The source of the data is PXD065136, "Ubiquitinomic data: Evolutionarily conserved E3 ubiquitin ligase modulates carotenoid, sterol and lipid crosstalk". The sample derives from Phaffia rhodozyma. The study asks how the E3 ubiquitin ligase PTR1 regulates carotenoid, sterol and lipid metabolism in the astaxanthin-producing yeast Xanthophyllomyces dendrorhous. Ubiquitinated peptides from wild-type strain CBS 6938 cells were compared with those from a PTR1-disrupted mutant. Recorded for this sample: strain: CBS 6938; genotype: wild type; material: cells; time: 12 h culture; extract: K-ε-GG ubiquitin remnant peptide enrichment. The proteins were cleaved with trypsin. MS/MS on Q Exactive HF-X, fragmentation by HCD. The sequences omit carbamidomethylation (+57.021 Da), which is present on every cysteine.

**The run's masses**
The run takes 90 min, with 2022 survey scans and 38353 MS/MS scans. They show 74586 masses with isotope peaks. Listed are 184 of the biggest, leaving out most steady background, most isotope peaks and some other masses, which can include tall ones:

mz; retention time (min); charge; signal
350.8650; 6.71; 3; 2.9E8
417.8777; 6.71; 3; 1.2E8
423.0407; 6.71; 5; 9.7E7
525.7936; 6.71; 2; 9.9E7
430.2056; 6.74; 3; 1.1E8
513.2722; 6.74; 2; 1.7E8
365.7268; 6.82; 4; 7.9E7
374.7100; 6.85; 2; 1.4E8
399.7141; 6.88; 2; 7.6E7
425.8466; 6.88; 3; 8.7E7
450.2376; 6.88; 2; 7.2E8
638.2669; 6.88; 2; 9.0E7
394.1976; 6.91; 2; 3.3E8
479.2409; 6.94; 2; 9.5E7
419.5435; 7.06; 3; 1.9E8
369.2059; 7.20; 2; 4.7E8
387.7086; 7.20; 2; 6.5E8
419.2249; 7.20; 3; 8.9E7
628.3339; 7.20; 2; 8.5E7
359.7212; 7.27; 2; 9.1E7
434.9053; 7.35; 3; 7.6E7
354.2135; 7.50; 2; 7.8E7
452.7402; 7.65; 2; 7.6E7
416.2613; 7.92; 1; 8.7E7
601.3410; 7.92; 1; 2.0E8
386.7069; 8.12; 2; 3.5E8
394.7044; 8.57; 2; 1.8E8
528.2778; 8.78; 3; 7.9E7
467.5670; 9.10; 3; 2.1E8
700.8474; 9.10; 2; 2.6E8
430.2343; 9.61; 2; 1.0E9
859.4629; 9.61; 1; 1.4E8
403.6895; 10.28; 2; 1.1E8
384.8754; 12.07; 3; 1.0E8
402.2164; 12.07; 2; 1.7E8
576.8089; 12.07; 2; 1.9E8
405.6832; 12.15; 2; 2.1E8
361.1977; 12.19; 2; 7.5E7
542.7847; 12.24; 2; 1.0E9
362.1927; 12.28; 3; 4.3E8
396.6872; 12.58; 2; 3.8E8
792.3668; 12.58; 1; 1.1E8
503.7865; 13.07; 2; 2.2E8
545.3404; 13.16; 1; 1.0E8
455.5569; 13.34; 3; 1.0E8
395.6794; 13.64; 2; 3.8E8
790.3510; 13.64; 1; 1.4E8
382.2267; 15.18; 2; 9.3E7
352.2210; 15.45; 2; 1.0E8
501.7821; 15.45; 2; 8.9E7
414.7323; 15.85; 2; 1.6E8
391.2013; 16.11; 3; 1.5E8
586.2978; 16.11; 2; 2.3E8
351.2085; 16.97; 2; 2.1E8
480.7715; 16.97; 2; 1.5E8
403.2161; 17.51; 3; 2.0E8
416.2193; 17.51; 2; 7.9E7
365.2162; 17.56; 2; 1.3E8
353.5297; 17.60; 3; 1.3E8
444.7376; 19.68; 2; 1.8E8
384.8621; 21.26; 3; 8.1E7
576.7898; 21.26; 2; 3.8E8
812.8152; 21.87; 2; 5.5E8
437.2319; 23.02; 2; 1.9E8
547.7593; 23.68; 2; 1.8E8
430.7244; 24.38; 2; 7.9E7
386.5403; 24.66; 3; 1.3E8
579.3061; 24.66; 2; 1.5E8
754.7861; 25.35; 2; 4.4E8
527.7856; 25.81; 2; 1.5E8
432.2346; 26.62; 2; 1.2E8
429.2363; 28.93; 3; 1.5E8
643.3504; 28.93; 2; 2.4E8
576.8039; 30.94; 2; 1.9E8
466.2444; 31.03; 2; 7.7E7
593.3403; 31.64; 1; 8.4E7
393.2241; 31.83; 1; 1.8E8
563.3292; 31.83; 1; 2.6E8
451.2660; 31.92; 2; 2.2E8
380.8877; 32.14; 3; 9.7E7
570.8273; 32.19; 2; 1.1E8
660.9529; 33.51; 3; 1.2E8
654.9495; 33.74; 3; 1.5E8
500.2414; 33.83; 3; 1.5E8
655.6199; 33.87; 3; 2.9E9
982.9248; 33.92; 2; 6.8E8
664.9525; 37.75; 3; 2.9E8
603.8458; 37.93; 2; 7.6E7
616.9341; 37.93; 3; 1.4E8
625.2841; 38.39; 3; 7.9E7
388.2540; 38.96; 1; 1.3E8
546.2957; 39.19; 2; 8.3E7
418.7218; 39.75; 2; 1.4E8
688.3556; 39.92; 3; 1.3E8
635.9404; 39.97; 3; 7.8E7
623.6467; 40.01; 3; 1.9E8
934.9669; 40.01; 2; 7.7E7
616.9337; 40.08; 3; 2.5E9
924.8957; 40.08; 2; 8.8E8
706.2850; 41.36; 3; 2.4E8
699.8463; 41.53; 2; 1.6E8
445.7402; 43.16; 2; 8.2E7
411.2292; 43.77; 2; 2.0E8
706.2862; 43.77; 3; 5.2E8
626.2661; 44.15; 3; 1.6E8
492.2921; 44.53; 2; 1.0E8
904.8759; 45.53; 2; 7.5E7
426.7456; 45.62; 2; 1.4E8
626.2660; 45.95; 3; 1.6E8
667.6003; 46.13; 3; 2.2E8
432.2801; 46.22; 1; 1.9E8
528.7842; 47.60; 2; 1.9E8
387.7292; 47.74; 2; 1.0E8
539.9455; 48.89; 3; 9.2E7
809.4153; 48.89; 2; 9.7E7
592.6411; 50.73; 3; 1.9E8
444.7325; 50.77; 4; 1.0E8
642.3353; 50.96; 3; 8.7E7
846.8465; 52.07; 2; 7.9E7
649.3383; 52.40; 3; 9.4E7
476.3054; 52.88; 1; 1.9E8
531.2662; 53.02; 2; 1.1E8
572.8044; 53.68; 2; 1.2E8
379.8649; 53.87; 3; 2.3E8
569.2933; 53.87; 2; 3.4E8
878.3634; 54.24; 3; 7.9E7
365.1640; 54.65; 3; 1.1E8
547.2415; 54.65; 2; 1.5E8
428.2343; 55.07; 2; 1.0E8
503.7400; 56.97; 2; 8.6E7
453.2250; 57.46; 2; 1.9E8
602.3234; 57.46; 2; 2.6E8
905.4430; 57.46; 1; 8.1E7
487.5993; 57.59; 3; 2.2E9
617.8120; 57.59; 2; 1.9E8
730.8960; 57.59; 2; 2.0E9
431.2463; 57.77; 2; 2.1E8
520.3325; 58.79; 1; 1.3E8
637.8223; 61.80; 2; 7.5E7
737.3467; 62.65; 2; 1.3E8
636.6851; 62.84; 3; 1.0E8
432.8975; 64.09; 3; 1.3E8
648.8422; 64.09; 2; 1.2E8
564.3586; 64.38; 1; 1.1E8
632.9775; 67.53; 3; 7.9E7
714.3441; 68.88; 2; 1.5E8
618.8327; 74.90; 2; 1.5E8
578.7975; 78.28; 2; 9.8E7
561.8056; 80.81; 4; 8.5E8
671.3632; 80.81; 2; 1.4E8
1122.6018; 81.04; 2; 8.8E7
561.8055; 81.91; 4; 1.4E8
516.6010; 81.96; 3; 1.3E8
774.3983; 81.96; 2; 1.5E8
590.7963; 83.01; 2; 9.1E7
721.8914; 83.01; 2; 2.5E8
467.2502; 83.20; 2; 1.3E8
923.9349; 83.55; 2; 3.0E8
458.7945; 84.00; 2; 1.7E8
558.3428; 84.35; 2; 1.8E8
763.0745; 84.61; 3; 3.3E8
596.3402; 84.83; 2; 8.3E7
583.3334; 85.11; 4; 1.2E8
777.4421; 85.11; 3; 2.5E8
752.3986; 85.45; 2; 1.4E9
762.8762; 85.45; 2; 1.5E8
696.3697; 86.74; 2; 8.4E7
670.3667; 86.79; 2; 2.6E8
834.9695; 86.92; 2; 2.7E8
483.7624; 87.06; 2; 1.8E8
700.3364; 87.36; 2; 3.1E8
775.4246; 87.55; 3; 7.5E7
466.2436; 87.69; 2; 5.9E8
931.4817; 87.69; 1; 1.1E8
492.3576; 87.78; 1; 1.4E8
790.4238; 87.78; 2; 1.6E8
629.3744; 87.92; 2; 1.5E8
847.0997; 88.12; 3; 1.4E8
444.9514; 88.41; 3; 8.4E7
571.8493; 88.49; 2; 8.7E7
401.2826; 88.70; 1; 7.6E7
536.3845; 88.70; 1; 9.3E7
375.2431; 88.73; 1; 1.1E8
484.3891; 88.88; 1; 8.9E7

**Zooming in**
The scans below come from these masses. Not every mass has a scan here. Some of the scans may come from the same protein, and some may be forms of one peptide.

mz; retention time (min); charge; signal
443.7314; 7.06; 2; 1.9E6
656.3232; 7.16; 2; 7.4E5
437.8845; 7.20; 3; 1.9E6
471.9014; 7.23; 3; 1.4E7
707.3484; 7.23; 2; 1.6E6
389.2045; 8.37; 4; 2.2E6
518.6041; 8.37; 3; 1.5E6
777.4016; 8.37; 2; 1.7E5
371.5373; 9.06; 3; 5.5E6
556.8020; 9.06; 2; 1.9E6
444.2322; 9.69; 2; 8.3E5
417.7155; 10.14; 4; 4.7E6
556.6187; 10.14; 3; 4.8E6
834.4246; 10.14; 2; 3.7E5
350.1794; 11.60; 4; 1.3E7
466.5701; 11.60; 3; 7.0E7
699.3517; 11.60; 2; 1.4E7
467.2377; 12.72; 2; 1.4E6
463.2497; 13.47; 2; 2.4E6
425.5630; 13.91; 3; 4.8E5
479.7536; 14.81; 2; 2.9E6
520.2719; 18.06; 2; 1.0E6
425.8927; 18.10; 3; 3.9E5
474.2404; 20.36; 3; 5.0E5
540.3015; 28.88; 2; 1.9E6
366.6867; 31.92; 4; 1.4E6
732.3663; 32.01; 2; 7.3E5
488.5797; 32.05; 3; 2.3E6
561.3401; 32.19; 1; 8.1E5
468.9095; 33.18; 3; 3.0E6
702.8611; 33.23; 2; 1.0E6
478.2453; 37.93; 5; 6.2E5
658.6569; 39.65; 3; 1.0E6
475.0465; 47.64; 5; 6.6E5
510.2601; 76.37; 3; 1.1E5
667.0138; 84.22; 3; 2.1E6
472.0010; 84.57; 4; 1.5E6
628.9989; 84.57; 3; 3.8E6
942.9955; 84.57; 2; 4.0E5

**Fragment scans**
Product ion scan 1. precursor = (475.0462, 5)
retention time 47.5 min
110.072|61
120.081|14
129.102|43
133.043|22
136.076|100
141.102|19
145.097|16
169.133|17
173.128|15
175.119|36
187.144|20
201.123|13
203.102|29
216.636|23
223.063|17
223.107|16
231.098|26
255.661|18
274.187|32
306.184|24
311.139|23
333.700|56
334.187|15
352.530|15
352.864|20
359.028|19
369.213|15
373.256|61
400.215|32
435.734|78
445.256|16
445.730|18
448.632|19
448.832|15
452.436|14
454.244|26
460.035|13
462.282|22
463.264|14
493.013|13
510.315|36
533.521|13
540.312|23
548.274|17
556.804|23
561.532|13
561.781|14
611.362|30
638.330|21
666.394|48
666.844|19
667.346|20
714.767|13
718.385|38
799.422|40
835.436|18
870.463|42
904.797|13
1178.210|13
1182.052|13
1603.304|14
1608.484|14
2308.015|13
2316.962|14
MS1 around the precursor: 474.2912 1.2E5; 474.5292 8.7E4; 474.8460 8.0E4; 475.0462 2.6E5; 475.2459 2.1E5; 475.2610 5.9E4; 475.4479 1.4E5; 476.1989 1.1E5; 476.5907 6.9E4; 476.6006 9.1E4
Fragment matches:
y1 175.119
y2 274.187
y3 373.256
y4 510.315
y4²⁺ 255.661
y5 611.362
y5²⁺ 306.184
y7 799.422
y7²⁺ 400.215
y8 870.463
y8²⁺ 435.734
y9²⁺ 556.804
y10²⁺ 638.330
y11²⁺ 666.844
b4 462.282
b8²⁺ 454.244
b10²⁺ 548.274
b4-NH3 445.256
b8-NH3²⁺ 445.730
internal PVH 334.187
imm. H 110.072
imm. C(cam) 133.043
imm. Y 136.076
y11²⁺ iso1 667.346
Peptide: KPVHLTACMGYK[GG]AGMTHVVR with an M+1 precursor
Probability correct: 99%

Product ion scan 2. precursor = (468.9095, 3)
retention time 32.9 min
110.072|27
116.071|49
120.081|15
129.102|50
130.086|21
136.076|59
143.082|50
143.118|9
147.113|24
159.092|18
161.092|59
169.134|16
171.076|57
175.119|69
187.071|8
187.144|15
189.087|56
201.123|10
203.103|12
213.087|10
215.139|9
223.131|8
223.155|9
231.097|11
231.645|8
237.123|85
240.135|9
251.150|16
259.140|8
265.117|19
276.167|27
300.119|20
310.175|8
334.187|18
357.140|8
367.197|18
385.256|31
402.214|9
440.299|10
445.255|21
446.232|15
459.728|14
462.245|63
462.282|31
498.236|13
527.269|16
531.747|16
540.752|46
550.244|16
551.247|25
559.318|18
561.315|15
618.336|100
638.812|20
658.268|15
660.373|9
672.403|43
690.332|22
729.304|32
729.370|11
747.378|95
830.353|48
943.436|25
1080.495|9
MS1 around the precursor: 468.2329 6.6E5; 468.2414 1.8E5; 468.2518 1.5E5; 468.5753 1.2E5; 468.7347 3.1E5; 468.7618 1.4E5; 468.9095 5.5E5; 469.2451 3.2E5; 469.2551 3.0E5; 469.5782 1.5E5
Fragment matches:
y1 147.113
y2 310.175
y3 367.197
y4 498.236
y5 658.268
y6 729.304
y7 830.353
y8 943.436
y9 1080.495
y9²⁺ 540.752
y11²⁺ 638.812
b4 462.282
b4²⁺ 231.645
y1-H2O 129.102
y1-NH3 130.086
y9-H2O²⁺ 531.747
b4-NH3 445.255
b4-NH3²⁺ 223.131
internal PVH 334.187
imm. H 110.072
imm. Y 136.076
Peptide: KPVHLTACMGYK
Probability correct: 99%
Probable co-eluting peptide: STEGVWTR, 2+, precursor 468.23. Ions: y1 175.119, b2 189.087, y2 276.167, y3 462.245, y4 561.315, y5 618.336, y6 747.378

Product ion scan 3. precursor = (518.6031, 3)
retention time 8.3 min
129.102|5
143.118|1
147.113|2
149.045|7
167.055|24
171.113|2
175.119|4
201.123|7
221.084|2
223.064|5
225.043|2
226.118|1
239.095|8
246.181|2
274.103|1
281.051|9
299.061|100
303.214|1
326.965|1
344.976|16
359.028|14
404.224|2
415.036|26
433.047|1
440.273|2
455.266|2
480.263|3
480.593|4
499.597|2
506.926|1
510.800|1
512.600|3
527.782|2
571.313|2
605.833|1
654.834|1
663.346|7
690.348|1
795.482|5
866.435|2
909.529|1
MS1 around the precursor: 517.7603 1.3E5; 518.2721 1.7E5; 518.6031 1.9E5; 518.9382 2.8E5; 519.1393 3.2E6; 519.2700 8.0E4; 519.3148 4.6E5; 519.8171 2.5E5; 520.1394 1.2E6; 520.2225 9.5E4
Fragment matches:
y1 175.119
y2 303.214
y3 440.273
y4 571.313
y8²⁺ 527.782
y9²⁺ 605.833
y9³⁺ 404.224
y10²⁺ 663.346
y11³⁺ 480.263
b11²⁺ 690.348
y10-NH3²⁺ 654.834
a2 201.123
parent-H2O³⁺ 512.600
y11³⁺ iso1 480.593
Peptide: DLDRPGSK[GG]MHKR
Probability correct: 90%

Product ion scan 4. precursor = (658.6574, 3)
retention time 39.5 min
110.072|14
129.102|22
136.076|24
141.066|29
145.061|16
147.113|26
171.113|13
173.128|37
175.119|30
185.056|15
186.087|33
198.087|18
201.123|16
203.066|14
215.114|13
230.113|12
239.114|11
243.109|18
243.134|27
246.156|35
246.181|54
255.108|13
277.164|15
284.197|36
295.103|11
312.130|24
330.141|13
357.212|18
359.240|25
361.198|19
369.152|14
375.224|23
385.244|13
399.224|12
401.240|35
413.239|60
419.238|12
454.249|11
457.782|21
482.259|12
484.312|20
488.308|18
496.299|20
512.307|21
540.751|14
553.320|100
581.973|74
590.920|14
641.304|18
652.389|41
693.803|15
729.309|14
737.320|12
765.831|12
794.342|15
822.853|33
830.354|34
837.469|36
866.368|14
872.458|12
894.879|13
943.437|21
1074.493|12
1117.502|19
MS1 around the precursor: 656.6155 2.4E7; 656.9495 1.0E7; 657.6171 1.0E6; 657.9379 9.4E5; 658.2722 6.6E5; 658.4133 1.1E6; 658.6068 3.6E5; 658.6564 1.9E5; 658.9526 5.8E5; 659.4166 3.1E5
Relative to scan 2, the neutral mass is about 569.24 Da heavier. Shared peaks include scan 2's y1, y6, y7, y8 and y9²⁺.
Fragment matches:
y1 147.113
y6 729.309
y7 830.354
y8 943.437
y9²⁺ 540.751
y14²⁺ 872.458
y14³⁺ 581.973
y1-H2O 129.102
a2 203.066
imm. H 110.072
imm. Y 136.076
Peptide: DDPK[GG]KPVHLTACMGYK
Probability correct: 80%
Also possible: DDPKK[GG]PVHLTACMGYK (10%)
Localization is not certain.

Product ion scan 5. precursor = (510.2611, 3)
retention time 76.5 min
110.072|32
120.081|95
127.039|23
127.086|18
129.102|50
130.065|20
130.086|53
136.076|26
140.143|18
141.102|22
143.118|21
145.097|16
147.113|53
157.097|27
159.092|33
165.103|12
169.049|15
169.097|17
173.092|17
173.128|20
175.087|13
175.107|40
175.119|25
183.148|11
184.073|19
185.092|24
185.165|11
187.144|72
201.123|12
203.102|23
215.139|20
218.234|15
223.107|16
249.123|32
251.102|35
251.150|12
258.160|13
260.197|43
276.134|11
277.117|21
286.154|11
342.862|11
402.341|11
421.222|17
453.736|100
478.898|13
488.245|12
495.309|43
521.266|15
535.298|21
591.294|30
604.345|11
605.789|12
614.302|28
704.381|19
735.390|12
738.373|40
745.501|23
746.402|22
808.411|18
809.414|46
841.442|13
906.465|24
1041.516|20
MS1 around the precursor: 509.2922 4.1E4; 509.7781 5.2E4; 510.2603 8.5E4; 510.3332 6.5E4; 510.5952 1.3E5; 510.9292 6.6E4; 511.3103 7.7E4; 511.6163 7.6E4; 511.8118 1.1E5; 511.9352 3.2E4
Fragment matches:
y1 147.113
y2 260.197
y5 591.294
y6 704.381
y7 841.442
y7²⁺ 421.222
y9 1041.516
y9²⁺ 521.266
y10²⁺ 614.302
b2 203.102
b4 488.245
y1-H2O 129.102
y1-NH3 130.086
y10-NH3²⁺ 605.789
b2-H2O 185.092
a2 175.107
imm. H 110.072
imm. W 159.092
Peptide: TTVWAEHLSDELK
Probability correct: 99%

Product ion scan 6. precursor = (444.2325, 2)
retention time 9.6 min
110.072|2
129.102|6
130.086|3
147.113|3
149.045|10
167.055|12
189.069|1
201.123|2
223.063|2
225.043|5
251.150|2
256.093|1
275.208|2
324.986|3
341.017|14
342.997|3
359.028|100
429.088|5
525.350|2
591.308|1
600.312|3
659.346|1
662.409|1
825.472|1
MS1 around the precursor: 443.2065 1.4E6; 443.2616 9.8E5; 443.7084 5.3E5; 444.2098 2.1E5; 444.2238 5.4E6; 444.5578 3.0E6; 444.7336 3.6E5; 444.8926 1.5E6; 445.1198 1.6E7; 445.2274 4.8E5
Fragment matches:
y1 147.113
y6 659.346
y1-H2O 129.102
y1-NH3 130.086
a2 201.123
Peptide: DLDRPGSK
Probability correct: 90%

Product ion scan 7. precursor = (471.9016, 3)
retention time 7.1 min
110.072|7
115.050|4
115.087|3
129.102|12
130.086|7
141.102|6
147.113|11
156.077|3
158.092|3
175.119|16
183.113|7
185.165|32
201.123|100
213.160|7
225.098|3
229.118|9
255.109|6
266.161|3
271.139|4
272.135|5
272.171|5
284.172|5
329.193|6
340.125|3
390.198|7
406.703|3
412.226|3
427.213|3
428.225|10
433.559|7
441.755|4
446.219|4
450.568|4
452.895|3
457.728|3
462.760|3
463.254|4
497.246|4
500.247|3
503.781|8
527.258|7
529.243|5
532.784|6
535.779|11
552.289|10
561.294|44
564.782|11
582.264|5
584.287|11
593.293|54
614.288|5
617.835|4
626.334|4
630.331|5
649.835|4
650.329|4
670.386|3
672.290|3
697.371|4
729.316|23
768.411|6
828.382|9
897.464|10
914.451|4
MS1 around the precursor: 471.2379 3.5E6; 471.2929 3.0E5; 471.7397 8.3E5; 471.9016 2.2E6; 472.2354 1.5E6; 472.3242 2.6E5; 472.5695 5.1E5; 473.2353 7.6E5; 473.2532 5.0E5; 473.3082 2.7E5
Against scan 3, the neutral mass is about 140.10 Da lighter. Shifted by that mass, divided by the ion's charge: that scan's y8²⁺ to 457.728 (y7²⁺ here), y9²⁺ to 535.779 (y8²⁺ here), y10²⁺ to 593.293 (y9²⁺ here), y11³⁺ to 433.559 (y10³⁺ here).
Fragment matches:
y1 147.113
y2 284.172
y7 914.451
y7²⁺ 457.728
y8²⁺ 535.779
y9²⁺ 593.293
y10²⁺ 649.835
y10³⁺ 433.559
b2 229.118
b4 500.247
y1-H2O 129.102
y1-NH3 130.086
y2-H2O 266.161
y8-CH4SO²⁺ 503.781
y9-CH4SO²⁺ 561.294
y9-H2O²⁺ 584.287
y10-CH4SO²⁺ 617.835
a2 201.123
parent-CH4SO³⁺ 450.568
imm. H 110.072
Peptide: DLDRPGSK[GG]M[Oxidation]HK
Probability correct: 98%

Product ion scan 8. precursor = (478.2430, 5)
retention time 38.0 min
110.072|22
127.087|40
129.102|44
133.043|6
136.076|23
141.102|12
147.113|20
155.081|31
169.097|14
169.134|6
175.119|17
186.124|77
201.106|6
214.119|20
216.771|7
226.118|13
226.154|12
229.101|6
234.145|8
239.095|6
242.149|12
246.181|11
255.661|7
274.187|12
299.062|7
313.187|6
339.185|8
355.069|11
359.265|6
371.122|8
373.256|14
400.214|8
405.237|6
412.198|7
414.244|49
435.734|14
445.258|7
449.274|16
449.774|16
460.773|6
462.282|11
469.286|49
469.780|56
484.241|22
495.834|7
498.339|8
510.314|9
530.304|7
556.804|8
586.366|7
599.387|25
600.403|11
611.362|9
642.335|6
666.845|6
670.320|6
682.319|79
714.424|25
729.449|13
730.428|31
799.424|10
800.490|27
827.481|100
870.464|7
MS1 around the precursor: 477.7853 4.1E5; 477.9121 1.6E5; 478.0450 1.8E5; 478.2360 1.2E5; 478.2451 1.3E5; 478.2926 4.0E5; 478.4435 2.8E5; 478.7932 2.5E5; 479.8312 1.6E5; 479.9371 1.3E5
Fragment matches:
y1 175.119
y2 274.187
y3 373.256
y4 510.314
y4²⁺ 255.661
y5 611.362
y7 799.424
y7²⁺ 400.214
y8 870.464
y8²⁺ 435.734
y9²⁺ 556.804
y11²⁺ 666.845
b2 226.154
b4 462.282
b4-NH3 445.258
b7-NH3 730.428
imm. H 110.072
imm. C(cam) 133.043
imm. Y 136.076
Peptide: KPVHLTACM[Oxidation]GYK[GG]AGMTHVVR with an M+1 precursor
Probability correct: 90%

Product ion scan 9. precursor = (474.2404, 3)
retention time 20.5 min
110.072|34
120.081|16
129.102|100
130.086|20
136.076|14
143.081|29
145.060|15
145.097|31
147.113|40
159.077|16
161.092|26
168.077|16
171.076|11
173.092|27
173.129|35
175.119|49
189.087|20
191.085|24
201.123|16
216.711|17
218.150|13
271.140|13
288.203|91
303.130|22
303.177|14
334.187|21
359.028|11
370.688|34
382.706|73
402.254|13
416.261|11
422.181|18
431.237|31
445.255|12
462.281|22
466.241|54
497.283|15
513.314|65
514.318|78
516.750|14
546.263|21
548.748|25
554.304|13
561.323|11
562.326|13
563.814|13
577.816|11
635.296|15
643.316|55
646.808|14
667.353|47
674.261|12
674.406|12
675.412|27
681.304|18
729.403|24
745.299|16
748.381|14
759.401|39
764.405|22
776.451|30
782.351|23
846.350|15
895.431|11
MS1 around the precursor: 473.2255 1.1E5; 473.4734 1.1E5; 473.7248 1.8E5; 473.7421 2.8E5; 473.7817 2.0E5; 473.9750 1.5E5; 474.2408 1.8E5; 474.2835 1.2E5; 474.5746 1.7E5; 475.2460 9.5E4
Against scan 2, the neutral mass is about 15.99 Da heavier. The peaks in common include that scan's b4 and y1. Moved by the same mass, divided by the ion's charge: that scan's y5 to 674.261, y6 to 745.299, y7 to 846.350, y9²⁺ to 548.748, y11²⁺ to 646.808.
Fragment matches:
y1 147.113
y5 674.261
y6 745.299
y7 846.350
y9²⁺ 548.748
y11²⁺ 646.808
b4 462.281
y1-H2O 129.102
y1-NH3 130.086
y6-CH4SO 681.304
y7-CH4SO 782.351
y8-CH4SO 895.431
y9-CH4SO²⁺ 516.750
b4-NH3 445.255
imm. H 110.072
imm. Y 136.076
Peptide: KPVHLTACM[Oxidation]GYK
Probability correct: 90%

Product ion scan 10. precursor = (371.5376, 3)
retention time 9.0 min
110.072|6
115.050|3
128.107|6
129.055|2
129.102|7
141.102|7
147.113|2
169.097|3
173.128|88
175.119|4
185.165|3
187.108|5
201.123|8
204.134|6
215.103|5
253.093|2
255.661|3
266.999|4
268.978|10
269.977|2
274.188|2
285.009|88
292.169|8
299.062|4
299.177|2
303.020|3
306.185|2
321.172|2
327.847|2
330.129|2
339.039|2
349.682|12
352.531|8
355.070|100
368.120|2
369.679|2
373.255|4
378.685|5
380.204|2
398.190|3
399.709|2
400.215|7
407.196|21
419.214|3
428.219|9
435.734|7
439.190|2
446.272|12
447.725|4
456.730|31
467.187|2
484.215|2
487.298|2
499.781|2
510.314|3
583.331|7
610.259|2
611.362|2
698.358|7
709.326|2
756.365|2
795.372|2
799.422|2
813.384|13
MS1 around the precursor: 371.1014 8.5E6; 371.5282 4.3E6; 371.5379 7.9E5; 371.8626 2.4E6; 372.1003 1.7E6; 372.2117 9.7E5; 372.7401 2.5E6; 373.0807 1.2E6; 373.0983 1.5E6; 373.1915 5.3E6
Fragment matches:
y1 175.119
y2 274.188
y3 373.255
y4 510.314
y4²⁺ 255.661
y5 611.362
y5²⁺ 306.185
y7 799.422
y7²⁺ 400.215
y8²⁺ 435.734
imm. H 110.072
Peptide: K[GG]AGMTHVVR
Probability correct: 90%

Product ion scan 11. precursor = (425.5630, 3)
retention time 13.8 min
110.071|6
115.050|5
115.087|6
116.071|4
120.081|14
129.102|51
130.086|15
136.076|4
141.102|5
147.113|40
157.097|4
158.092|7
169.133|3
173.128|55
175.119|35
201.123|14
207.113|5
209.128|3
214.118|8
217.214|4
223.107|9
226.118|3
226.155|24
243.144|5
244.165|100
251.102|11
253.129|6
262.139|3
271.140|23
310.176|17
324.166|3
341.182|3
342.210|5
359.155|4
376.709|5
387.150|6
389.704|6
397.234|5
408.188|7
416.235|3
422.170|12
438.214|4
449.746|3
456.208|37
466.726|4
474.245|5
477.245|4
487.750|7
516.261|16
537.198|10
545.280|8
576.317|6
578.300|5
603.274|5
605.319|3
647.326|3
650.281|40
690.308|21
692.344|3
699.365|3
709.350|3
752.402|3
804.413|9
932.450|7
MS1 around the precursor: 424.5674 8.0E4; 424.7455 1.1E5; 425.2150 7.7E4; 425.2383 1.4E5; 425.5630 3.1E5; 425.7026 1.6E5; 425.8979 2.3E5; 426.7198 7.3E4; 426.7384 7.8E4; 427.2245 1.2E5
Fragment matches:
y1 147.113
y2 244.165
y6 699.365
b2 342.210
b4 576.317
b8²⁺ 516.261
y1-H2O 129.102
y1-NH3 130.086
y2-H2O 226.155
y3-H2O 341.182
y4-H2O 456.208
b7-H2O²⁺ 449.746
internal KDD 359.155
internal K[GG]SF 477.245
imm. F 120.081
Peptide: VK[GG]SFPKDDPK
Probability correct: 35%
Also possible: something else (65%)

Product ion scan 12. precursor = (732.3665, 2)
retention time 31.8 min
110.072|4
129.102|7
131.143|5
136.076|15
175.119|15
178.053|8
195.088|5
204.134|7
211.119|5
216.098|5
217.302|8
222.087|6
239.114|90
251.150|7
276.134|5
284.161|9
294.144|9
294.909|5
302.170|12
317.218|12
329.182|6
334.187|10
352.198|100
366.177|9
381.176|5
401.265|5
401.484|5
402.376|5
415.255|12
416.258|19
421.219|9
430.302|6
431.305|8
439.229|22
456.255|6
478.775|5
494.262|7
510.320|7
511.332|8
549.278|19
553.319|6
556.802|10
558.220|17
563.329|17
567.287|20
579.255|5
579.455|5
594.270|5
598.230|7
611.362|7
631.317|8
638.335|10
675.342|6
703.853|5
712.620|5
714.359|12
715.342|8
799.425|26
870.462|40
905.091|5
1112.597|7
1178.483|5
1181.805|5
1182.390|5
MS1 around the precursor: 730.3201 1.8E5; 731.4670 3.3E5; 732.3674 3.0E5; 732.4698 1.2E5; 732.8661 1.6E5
Relative to scan 10, this peptide measures about 351.13 Da heavier. The peaks in common include scan 10's y1, y4, y5 and y7.
Fragment matches:
y1 175.119
y4 510.320
y5 611.362
y7 799.425
y8 870.462
y9 1112.597
y9²⁺ 556.802
y10²⁺ 638.335
b4 594.270
imm. H 110.072
imm. Y 136.076
Peptide: MGYK[GG]AGMTHVVR
Probability correct: 99%

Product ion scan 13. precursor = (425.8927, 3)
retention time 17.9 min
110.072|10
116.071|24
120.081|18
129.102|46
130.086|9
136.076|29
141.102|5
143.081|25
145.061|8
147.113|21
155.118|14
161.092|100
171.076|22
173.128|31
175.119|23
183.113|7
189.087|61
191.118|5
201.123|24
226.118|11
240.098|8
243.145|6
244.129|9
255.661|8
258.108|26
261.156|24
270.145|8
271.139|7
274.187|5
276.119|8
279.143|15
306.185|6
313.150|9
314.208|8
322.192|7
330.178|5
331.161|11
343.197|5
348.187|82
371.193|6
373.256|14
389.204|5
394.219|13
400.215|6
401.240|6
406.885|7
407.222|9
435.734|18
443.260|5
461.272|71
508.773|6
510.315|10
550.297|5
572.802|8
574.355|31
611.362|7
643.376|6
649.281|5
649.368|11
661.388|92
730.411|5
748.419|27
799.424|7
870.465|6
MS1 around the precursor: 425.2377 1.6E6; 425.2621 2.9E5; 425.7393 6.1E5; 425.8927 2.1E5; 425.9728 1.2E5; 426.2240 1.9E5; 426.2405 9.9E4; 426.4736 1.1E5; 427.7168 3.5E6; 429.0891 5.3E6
Compared with scan 10, the neutral mass is about 163.07 Da heavier. The peaks in common include scan 10's y3, y4, y4²⁺, y5, y5²⁺, y7, y7²⁺ and y8²⁺.
Fragment matches:
y1 175.119
y2 274.187
y3 373.256
y4 510.315
y4²⁺ 255.661
y5 611.362
y5²⁺ 306.185
y7 799.424
y7²⁺ 400.215
y8 870.465
y8²⁺ 435.734
imm. H 110.072
imm. Y 136.076
Peptide: YK[GG]AGMTHVVR
Probability correct: 90%

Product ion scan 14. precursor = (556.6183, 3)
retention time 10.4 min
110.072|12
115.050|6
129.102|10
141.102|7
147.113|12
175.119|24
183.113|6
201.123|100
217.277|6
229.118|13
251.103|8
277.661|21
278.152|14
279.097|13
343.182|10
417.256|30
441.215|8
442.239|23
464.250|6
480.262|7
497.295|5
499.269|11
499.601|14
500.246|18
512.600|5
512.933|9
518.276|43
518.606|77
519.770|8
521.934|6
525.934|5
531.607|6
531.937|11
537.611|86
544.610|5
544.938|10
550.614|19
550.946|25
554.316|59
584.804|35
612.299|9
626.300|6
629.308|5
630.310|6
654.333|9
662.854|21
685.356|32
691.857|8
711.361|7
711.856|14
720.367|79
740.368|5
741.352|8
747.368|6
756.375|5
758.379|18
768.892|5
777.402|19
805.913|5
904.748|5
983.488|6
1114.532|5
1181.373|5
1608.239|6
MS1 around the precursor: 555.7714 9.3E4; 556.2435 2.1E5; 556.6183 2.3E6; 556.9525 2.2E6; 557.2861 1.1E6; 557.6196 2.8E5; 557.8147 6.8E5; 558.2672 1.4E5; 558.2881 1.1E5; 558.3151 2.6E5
Compared with scan 3, this peptide measures about 114.05 Da heavier. Shared peaks include scan 3's y1. Shifted by that mass, divided by the ion's charge: scan 3's b11²⁺ to 747.368, y2 to 417.256, y3 to 554.316, y4 to 685.356, y8²⁺ to 584.804.
Fragment matches:
y1 175.119
y2 417.256
y3 554.316
y3²⁺ 277.661
y4 685.356
y4²⁺ 343.182
y5²⁺ 464.250
y8²⁺ 584.804
y9²⁺ 662.854
y9³⁺ 442.239
y10²⁺ 720.367
y11³⁺ 518.276
b2 229.118
b4 500.246
b7 741.352
b8 983.488
b9 1114.532
b10²⁺ 626.300
b11²⁺ 747.368
y10-H2O²⁺ 711.361
y10-NH3²⁺ 711.856
a2 201.123
parent-H2O³⁺ 550.614
parent-NH3³⁺ 550.946
imm. H 110.072
y11³⁺ iso1 518.606
Peptide: DLDRPGSK[GG]MHK[GG]R
Probability correct: 90%

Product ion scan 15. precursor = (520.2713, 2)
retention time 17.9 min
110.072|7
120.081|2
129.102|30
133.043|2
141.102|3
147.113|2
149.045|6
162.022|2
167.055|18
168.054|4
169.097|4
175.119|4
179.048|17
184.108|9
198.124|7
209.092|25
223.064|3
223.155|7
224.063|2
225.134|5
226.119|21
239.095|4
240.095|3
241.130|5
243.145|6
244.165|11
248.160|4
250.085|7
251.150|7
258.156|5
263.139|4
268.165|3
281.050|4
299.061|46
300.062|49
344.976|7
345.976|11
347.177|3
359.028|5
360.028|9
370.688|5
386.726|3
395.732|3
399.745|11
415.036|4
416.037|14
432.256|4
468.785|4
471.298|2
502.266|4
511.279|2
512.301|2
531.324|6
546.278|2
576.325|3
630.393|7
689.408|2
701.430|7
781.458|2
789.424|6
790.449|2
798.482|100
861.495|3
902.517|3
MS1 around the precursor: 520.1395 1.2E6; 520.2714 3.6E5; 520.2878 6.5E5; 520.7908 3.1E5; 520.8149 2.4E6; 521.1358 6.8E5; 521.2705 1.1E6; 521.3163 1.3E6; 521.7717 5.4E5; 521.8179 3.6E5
Fragment matches:
y1 179.048
y2 250.085
b4 576.325
b5 689.408
b6 790.449
b6²⁺ 395.732
b7 861.495
b6-H2O²⁺ 386.726
imm. H 110.072
imm. C(cam) 133.043
Peptide: K[GG]PVHLTAC
Probability correct: 55%
Also possible: something else (45%)

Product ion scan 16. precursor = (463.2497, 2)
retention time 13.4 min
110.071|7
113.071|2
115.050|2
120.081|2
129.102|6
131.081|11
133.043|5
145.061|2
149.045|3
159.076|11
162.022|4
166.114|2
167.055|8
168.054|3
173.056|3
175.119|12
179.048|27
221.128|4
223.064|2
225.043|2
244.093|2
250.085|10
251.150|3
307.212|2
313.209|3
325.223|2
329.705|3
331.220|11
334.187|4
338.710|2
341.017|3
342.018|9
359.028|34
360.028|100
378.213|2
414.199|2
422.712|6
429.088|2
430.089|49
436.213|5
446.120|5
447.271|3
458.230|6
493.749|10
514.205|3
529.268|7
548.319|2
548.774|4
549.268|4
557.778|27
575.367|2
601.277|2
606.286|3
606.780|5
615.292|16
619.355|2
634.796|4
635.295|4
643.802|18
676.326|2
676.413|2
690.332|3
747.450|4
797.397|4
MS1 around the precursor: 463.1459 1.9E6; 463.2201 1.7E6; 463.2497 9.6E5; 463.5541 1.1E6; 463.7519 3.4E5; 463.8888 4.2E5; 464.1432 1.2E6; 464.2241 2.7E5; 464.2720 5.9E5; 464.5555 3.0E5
Against scan 2, the neutral mass is about 479.22 Da lighter. Moved by the same mass: that scan's y5 to 179.048 (y1 here), y6 to 250.085 (y2 here), y9 to 601.277 (y5 here).
Fragment matches:
y1 179.048
y2 250.085
y5 601.277
y7 797.397
b3 325.223
b5 575.367
b6 676.413
b6²⁺ 338.710
b7 747.450
b3-H2O 307.212
b6-H2O²⁺ 329.705
imm. H 110.071
imm. C(cam) 133.043
Peptide: KPVHLTAC
Probability correct: 60%
Also possible: something else (40%)

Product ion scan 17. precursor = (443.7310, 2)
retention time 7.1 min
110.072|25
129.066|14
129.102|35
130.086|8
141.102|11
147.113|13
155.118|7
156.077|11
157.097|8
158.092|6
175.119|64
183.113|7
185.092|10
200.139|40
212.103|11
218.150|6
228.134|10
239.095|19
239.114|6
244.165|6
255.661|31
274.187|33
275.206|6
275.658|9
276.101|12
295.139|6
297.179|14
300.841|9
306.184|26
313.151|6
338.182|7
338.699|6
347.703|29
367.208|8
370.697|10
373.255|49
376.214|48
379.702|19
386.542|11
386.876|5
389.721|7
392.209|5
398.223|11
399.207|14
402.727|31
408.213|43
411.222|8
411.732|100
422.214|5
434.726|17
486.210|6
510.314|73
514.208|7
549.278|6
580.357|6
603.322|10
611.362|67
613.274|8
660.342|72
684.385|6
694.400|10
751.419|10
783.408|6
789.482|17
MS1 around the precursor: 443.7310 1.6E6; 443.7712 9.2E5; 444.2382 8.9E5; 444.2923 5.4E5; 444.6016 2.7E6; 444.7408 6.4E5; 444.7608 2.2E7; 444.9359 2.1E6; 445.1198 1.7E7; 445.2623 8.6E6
Relative to scan 10, this peptide measures about 226.14 Da lighter. The peaks in common include that scan's y1, y2, y3, y4, y4²⁺, y5 and y5²⁺.
Fragment matches:
y1 175.119
y2 274.187
y3 373.255
y4 510.314
y4²⁺ 255.661
y5 611.362
y5²⁺ 306.184
y6²⁺ 379.702
y7²⁺ 408.213
b2 129.066
b3 276.101
b5 514.208
b6 613.274
y1-NH3 158.092
y5-H2O²⁺ 297.179
y6-CH4SO 694.400
y6-CH4SO²⁺ 347.703
y6-H2O²⁺ 370.697
y7-CH4SO 751.419
y7-CH4SO²⁺ 376.214
y7-H2O²⁺ 399.207
b3-CH4SO 212.103
b4-CH4SO 313.151
b6-CH4SO 549.278
a5 486.210
parent-CH4SO²⁺ 411.732
parent-H2O²⁺ 434.726
internal TH 239.114
internal THV 338.182
imm. H 110.072
Peptide: AGM[Oxidation]THVVR
Probability correct: 99%

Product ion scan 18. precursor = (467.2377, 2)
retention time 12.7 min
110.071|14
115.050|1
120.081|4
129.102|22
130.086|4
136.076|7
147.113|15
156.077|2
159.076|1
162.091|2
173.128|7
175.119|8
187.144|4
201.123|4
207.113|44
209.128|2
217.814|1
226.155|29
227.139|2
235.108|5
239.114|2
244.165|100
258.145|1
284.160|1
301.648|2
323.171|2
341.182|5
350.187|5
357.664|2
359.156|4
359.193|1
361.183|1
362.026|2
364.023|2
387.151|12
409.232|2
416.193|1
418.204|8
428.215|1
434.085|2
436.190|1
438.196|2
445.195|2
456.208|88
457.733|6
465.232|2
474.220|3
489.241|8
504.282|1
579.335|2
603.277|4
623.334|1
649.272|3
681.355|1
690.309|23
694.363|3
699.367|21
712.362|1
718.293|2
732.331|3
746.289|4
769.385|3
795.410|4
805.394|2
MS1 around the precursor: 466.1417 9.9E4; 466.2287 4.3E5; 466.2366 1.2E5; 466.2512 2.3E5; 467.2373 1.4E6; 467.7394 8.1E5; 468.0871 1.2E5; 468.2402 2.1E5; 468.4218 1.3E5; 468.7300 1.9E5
Fragment matches:
y1 147.113
y2 244.165
y3 359.193
y4 474.220
y6 699.367
y6²⁺ 350.187
b2 235.108
b6 690.309
y1-H2O 129.102
y1-NH3 130.086
y2-H2O 226.155
y2-NH3 227.139
y3-H2O 341.182
y4-H2O 456.208
y6-H2O 681.355
a2 207.113
internal KDD 359.156
imm. F 120.081
Peptide: SFPKDDPK
Probability correct: 99%

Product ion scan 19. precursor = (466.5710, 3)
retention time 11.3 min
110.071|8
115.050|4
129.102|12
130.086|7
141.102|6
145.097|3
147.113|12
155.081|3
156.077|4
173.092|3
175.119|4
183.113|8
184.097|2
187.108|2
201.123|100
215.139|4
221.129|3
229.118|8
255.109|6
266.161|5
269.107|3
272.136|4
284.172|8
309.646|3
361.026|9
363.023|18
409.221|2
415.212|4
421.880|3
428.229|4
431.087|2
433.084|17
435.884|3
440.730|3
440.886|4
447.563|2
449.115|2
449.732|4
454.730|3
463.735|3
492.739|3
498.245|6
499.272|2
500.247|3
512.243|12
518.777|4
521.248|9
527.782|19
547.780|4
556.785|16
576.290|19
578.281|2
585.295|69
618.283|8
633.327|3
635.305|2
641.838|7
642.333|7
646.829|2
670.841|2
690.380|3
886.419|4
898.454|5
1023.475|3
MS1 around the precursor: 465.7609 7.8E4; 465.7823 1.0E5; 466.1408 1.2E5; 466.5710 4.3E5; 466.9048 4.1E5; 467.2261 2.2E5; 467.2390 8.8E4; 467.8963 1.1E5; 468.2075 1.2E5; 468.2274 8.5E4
Against scan 7, this peptide measures about 15.99 Da lighter. The peaks in common include that scan's b2, b4, y1 and y2. Shifted by that mass, divided by the ion's charge: scan 7's y7 to 898.454, y7²⁺ to 449.732, y8²⁺ to 527.782, y9²⁺ to 585.295, y10²⁺ to 641.838.
Fragment matches:
y1 147.113
y2 284.172
y3 415.212
y7 898.454
y7²⁺ 449.732
y8²⁺ 527.782
y9²⁺ 585.295
y10²⁺ 641.838
y10³⁺ 428.229
b2 229.118
b4 500.247
y1-H2O 129.102
y1-NH3 130.086
y2-H2O 266.161
y7-H2O²⁺ 440.730
y8-H2O²⁺ 518.777
y9-H2O²⁺ 576.290
y10-NH3²⁺ 633.327
a2 201.123
internal PG 155.081
internal MH 269.107
internal DR 272.136
imm. H 110.071
y10²⁺ iso1 642.333
Peptide: DLDRPGSK[GG]MHK
Probability correct: 99%

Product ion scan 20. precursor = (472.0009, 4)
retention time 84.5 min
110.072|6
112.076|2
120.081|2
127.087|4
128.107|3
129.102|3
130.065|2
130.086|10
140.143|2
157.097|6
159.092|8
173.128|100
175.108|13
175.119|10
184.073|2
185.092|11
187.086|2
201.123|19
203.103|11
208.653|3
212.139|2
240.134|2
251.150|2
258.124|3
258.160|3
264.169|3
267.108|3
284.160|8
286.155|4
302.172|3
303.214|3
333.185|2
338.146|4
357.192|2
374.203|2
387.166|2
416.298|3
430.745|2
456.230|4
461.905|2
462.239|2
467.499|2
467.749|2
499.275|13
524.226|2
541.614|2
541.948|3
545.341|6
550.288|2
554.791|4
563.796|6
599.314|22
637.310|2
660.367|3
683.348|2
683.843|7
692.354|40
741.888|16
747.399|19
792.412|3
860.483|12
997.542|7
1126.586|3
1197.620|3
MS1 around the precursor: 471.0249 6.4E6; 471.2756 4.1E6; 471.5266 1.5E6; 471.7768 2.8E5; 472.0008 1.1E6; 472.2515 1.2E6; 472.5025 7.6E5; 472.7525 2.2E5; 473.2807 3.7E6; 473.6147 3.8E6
Fragment matches:
y1 175.119
y2 303.214
y3 416.298
y3²⁺ 208.653
y4 545.341
y5 660.367
y6 747.399
y6²⁺ 374.203
y7 860.483
y7²⁺ 430.745
y8 997.542
y8²⁺ 499.275
y8³⁺ 333.185
y9 1126.586
y9²⁺ 563.796
y10 1197.620
y10²⁺ 599.314
y11²⁺ 692.354
y11³⁺ 461.905
y12²⁺ 741.888
y13²⁺ 792.412
b2 201.123
b3 302.172
y4-H2O²⁺ 264.169
y9-H2O²⁺ 554.791
y11-H2O²⁺ 683.348
y11-NH3²⁺ 683.843
b3-H2O 284.160
a2 173.128
parent-H2O⁴⁺ 467.499
internal TT-CO 175.108
internal TT-H2O 185.092
internal TT 203.103
internal HL 251.150
internal WA 258.124
internal VW-CO 258.160
internal EH 267.108
internal VW 286.155
internal AEH 338.146
internal VWA 357.192
internal WAE 387.166
internal WAEH 524.226
imm. H 110.072
imm. W 159.092
y11³⁺ iso1 462.239
parent-H2O⁴⁺ iso1 467.749
Peptide: SLTTVWAEHLSDELKR
Probability correct: 99%

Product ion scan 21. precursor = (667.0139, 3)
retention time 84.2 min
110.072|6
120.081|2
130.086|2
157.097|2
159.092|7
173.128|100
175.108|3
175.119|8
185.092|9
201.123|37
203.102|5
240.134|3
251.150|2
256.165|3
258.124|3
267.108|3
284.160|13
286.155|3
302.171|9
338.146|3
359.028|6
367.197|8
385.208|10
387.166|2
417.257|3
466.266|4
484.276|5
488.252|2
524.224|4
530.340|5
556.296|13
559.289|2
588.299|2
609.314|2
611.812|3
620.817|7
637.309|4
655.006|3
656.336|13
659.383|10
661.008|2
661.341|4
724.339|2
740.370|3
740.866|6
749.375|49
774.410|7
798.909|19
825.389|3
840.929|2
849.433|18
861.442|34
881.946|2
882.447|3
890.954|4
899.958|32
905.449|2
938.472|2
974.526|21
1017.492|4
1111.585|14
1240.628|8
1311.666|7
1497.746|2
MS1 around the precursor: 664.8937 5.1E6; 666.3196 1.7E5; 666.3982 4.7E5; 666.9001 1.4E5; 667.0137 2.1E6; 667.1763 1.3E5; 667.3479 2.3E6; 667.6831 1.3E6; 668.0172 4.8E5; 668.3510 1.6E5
Against scan 20, the neutral mass is about 114.05 Da heavier. Recurring here: scan 20's b2, b3 and y1. Moved by the same mass: that scan's y2 to 417.257, y3 to 530.340, y4 to 659.383, y5 to 774.410, y6 to 861.442.
Fragment matches:
y1 175.119
y2 417.257
y3 530.340
y4 659.383
y5 774.410
y6 861.442
y7 974.526
y8 1111.585
y8²⁺ 556.296
y9 1240.628
y9²⁺ 620.817
y10 1311.666
y10²⁺ 656.336
y11 1497.746
y11²⁺ 749.375
y12²⁺ 798.909
y13²⁺ 849.433
y14²⁺ 899.958
b2 201.123
b3 302.171
y9-H2O²⁺ 611.812
y11-H2O²⁺ 740.370
y11-NH3²⁺ 740.866
y14-H2O²⁺ 890.954
b3-H2O 284.160
b4-H2O 385.208
b5-H2O 484.276
a2 173.128
parent-H2O³⁺ 661.008
parent-NH3³⁺ 661.341
internal TT-CO 175.108
internal TT-H2O 185.092
internal TT 203.102
internal HL 251.150
internal WA 258.124
internal EH 267.108
internal VW 286.155
internal AEH 338.146
internal WAE 387.166
internal TTVW 488.252
internal WAEH 524.224
imm. H 110.072
imm. W 159.092
Peptide: SLTTVWAEHLSDELK[GG]R
Probability correct: 99%

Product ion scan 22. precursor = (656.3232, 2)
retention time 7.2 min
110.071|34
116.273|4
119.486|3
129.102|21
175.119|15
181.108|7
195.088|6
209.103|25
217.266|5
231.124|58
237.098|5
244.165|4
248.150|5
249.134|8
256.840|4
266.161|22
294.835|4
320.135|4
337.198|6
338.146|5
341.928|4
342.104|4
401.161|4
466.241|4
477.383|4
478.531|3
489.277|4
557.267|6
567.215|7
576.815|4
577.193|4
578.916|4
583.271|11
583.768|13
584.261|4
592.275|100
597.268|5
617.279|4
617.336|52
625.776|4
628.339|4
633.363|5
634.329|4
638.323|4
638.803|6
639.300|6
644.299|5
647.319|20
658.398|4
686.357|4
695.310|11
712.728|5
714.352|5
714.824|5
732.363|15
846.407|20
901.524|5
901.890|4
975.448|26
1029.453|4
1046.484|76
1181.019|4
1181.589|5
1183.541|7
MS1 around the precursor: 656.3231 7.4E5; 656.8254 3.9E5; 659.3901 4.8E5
Fragment matches:
y1 175.119
y4 489.277
y6 617.336
y7 732.363
y8 846.407
y9 975.448
y10 1046.484
y11 1183.541
y11²⁺ 592.275
b2 266.161
b3 337.198
b4 466.241
b6 695.310
y7-H2O 714.352
y10-NH3 1029.453
y11-H2O²⁺ 583.271
y11-NH3²⁺ 583.768
b2-H2O 248.150
b2-NH3 249.134
parent-H2O²⁺ 647.319
internal HA-CO 181.108
internal HA 209.103
internal HAE-H2O 320.135
internal HAE 338.146
imm. H 110.071
Peptide: KHAENN[Deamidated]GASINR
Probability correct: 99%

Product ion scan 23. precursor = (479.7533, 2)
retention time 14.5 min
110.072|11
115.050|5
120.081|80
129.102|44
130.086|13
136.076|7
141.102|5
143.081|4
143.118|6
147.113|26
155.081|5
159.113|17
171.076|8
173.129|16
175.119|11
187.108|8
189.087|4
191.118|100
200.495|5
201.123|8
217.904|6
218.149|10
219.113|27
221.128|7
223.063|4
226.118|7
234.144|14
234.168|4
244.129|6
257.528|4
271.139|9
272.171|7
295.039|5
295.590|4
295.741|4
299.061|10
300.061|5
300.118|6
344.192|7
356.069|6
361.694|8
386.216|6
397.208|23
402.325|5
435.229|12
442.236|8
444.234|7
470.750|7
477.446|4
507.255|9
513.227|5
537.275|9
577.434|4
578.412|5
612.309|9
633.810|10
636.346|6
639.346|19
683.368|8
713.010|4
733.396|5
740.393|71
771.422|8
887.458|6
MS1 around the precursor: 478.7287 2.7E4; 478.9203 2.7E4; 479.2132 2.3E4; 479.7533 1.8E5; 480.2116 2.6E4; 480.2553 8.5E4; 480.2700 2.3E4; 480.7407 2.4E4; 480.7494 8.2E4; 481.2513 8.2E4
Fragment matches:
y1 147.113
y2 234.144
y3 397.208
y4 639.346
y5 740.393
y6 887.458
y6²⁺ 444.234
b2 219.113
y1-H2O 129.102
y1-NH3 130.086
y5-H2O²⁺ 361.694
y6-H2O²⁺ 435.229
a2 191.118
parent-H2O²⁺ 470.750
internal TK[GG] 344.192
internal TK[GG]Y 507.255
imm. F 120.081
imm. Y 136.076
Peptide: AFTK[GG]YSK
Probability correct: 99%

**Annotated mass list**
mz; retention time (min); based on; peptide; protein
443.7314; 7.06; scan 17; AGM[Oxidation]THVVR; 60s ribosomal protein l3 (A0A0F7SSD0)
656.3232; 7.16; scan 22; KHAENN[Deamidated]GASINR; 60s ribosomal protein l3 (A0A0F7SSD0)
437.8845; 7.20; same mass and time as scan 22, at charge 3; KHAENN[Deamidated]GASINR; 60s ribosomal protein l3 (A0A0F7SSD0)
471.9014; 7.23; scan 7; DLDRPGSK[GG]M[Oxidation]HK; 60s ribosomal protein l3 (A0A0F7SSD0)
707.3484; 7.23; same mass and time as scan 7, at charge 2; DLDRPGSK[GG]M[Oxidation]HK; 60s ribosomal protein l3 (A0A0F7SSD0)
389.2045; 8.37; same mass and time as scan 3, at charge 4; DLDRPGSK[GG]MHKR; 60s ribosomal protein l3 (A0A0F7SSD0)
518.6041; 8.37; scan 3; DLDRPGSK[GG]MHKR; 60s ribosomal protein l3 (A0A0F7SSD0)
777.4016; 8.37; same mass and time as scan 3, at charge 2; DLDRPGSK[GG]MHKR; 60s ribosomal protein l3 (A0A0F7SSD0)
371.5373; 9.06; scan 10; K[GG]AGMTHVVR; 60s ribosomal protein l3 (A0A0F7SSD0)
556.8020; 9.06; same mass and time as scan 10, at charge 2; K[GG]AGMTHVVR; 60s ribosomal protein l3 (A0A0F7SSD0)
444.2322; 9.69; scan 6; DLDRPGSK; 60s ribosomal protein l3 (A0A0F7SSD0)
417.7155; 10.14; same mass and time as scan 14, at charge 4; DLDRPGSK[GG]MHK[GG]R; 60s ribosomal protein l3 (A0A0F7SSD0)
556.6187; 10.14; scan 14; DLDRPGSK[GG]MHK[GG]R; 60s ribosomal protein l3 (A0A0F7SSD0)
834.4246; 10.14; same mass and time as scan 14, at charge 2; DLDRPGSK[GG]MHK[GG]R; 60s ribosomal protein l3 (A0A0F7SSD0)
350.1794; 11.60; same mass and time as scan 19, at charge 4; DLDRPGSK[GG]MHK; 60s ribosomal protein l3 (A0A0F7SSD0)
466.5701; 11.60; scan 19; DLDRPGSK[GG]MHK; 60s ribosomal protein l3 (A0A0F7SSD0)
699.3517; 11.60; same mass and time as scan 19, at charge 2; DLDRPGSK[GG]MHK; 60s ribosomal protein l3 (A0A0F7SSD0)
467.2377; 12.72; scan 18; SFPKDDPK; 60s ribosomal protein l3 (A0A0F7SSD0)
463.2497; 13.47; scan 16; KPVHLTAC (uncertain); 60s ribosomal protein l3 (A0A0F7SSD0), if the peptide is right
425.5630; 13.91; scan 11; VK[GG]SFPKDDPK (only a guess); 60s ribosomal protein l3 (A0A0F7SSD0), if the peptide is right
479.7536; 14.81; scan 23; AFTK[GG]YSK; 60s ribosomal protein l3 (A0A0F7SSD0)
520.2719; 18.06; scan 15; K[GG]PVHLTAC (uncertain); 60s ribosomal protein l3 (A0A0F7SSD0), if the peptide is right
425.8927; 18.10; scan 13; YK[GG]AGMTHVVR; 60s ribosomal protein l3 (A0A0F7SSD0)
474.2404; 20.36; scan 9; KPVHLTACM[Oxidation]GYK; 60s ribosomal protein l3 (A0A0F7SSD0)
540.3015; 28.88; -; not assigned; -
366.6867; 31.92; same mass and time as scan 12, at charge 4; MGYK[GG]AGMTHVVR; 60s ribosomal protein l3 (A0A0F7SSD0)
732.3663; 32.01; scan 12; MGYK[GG]AGMTHVVR; 60s ribosomal protein l3 (A0A0F7SSD0)
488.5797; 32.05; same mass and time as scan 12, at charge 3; MGYK[GG]AGMTHVVR; 60s ribosomal protein l3 (A0A0F7SSD0)
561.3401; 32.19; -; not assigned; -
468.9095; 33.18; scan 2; KPVHLTACMGYK; 60s ribosomal protein l3 (A0A0F7SSD0)
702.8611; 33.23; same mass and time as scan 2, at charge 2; KPVHLTACMGYK; 60s ribosomal protein l3 (A0A0F7SSD0)
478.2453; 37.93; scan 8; KPVHLTACM[Oxidation]GYK[GG]AGMTHVVR with an M+1 precursor; 60s ribosomal protein l3 (A0A0F7SSD0)
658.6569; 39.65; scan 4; DDPK[GG]KPVHLTACMGYK (site uncertain); 60s ribosomal protein l3 (A0A0F7SSD0)
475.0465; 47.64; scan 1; KPVHLTACMGYK[GG]AGMTHVVR with an M+1 precursor; 60s ribosomal protein l3 (A0A0F7SSD0)
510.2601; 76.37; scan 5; TTVWAEHLSDELK; 60s ribosomal protein l3 (A0A0F7SSD0)
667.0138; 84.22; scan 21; SLTTVWAEHLSDELK[GG]R; 60s ribosomal protein l3 (A0A0F7SSD0)
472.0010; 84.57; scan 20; SLTTVWAEHLSDELKR; 60s ribosomal protein l3 (A0A0F7SSD0)
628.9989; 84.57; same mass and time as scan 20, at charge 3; SLTTVWAEHLSDELKR; 60s ribosomal protein l3 (A0A0F7SSD0)
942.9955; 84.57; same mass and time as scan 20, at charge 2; SLTTVWAEHLSDELKR; 60s ribosomal protein l3 (A0A0F7SSD0)

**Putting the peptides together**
- Scans 1, 2, 3, 4, 5, 6, 7, 8, 9, 10, 12, 13, 14, 17, 18, 19, 20, 21, 22 and 23: 15 peptides of 60s ribosomal protein l3 (A0A0F7SSD0, Phaffia rhodozyma). These scans cover residues 31-70, 101-116 and 129-147 of its 388 residues. Scans 11, 15 and 16 may belong here too.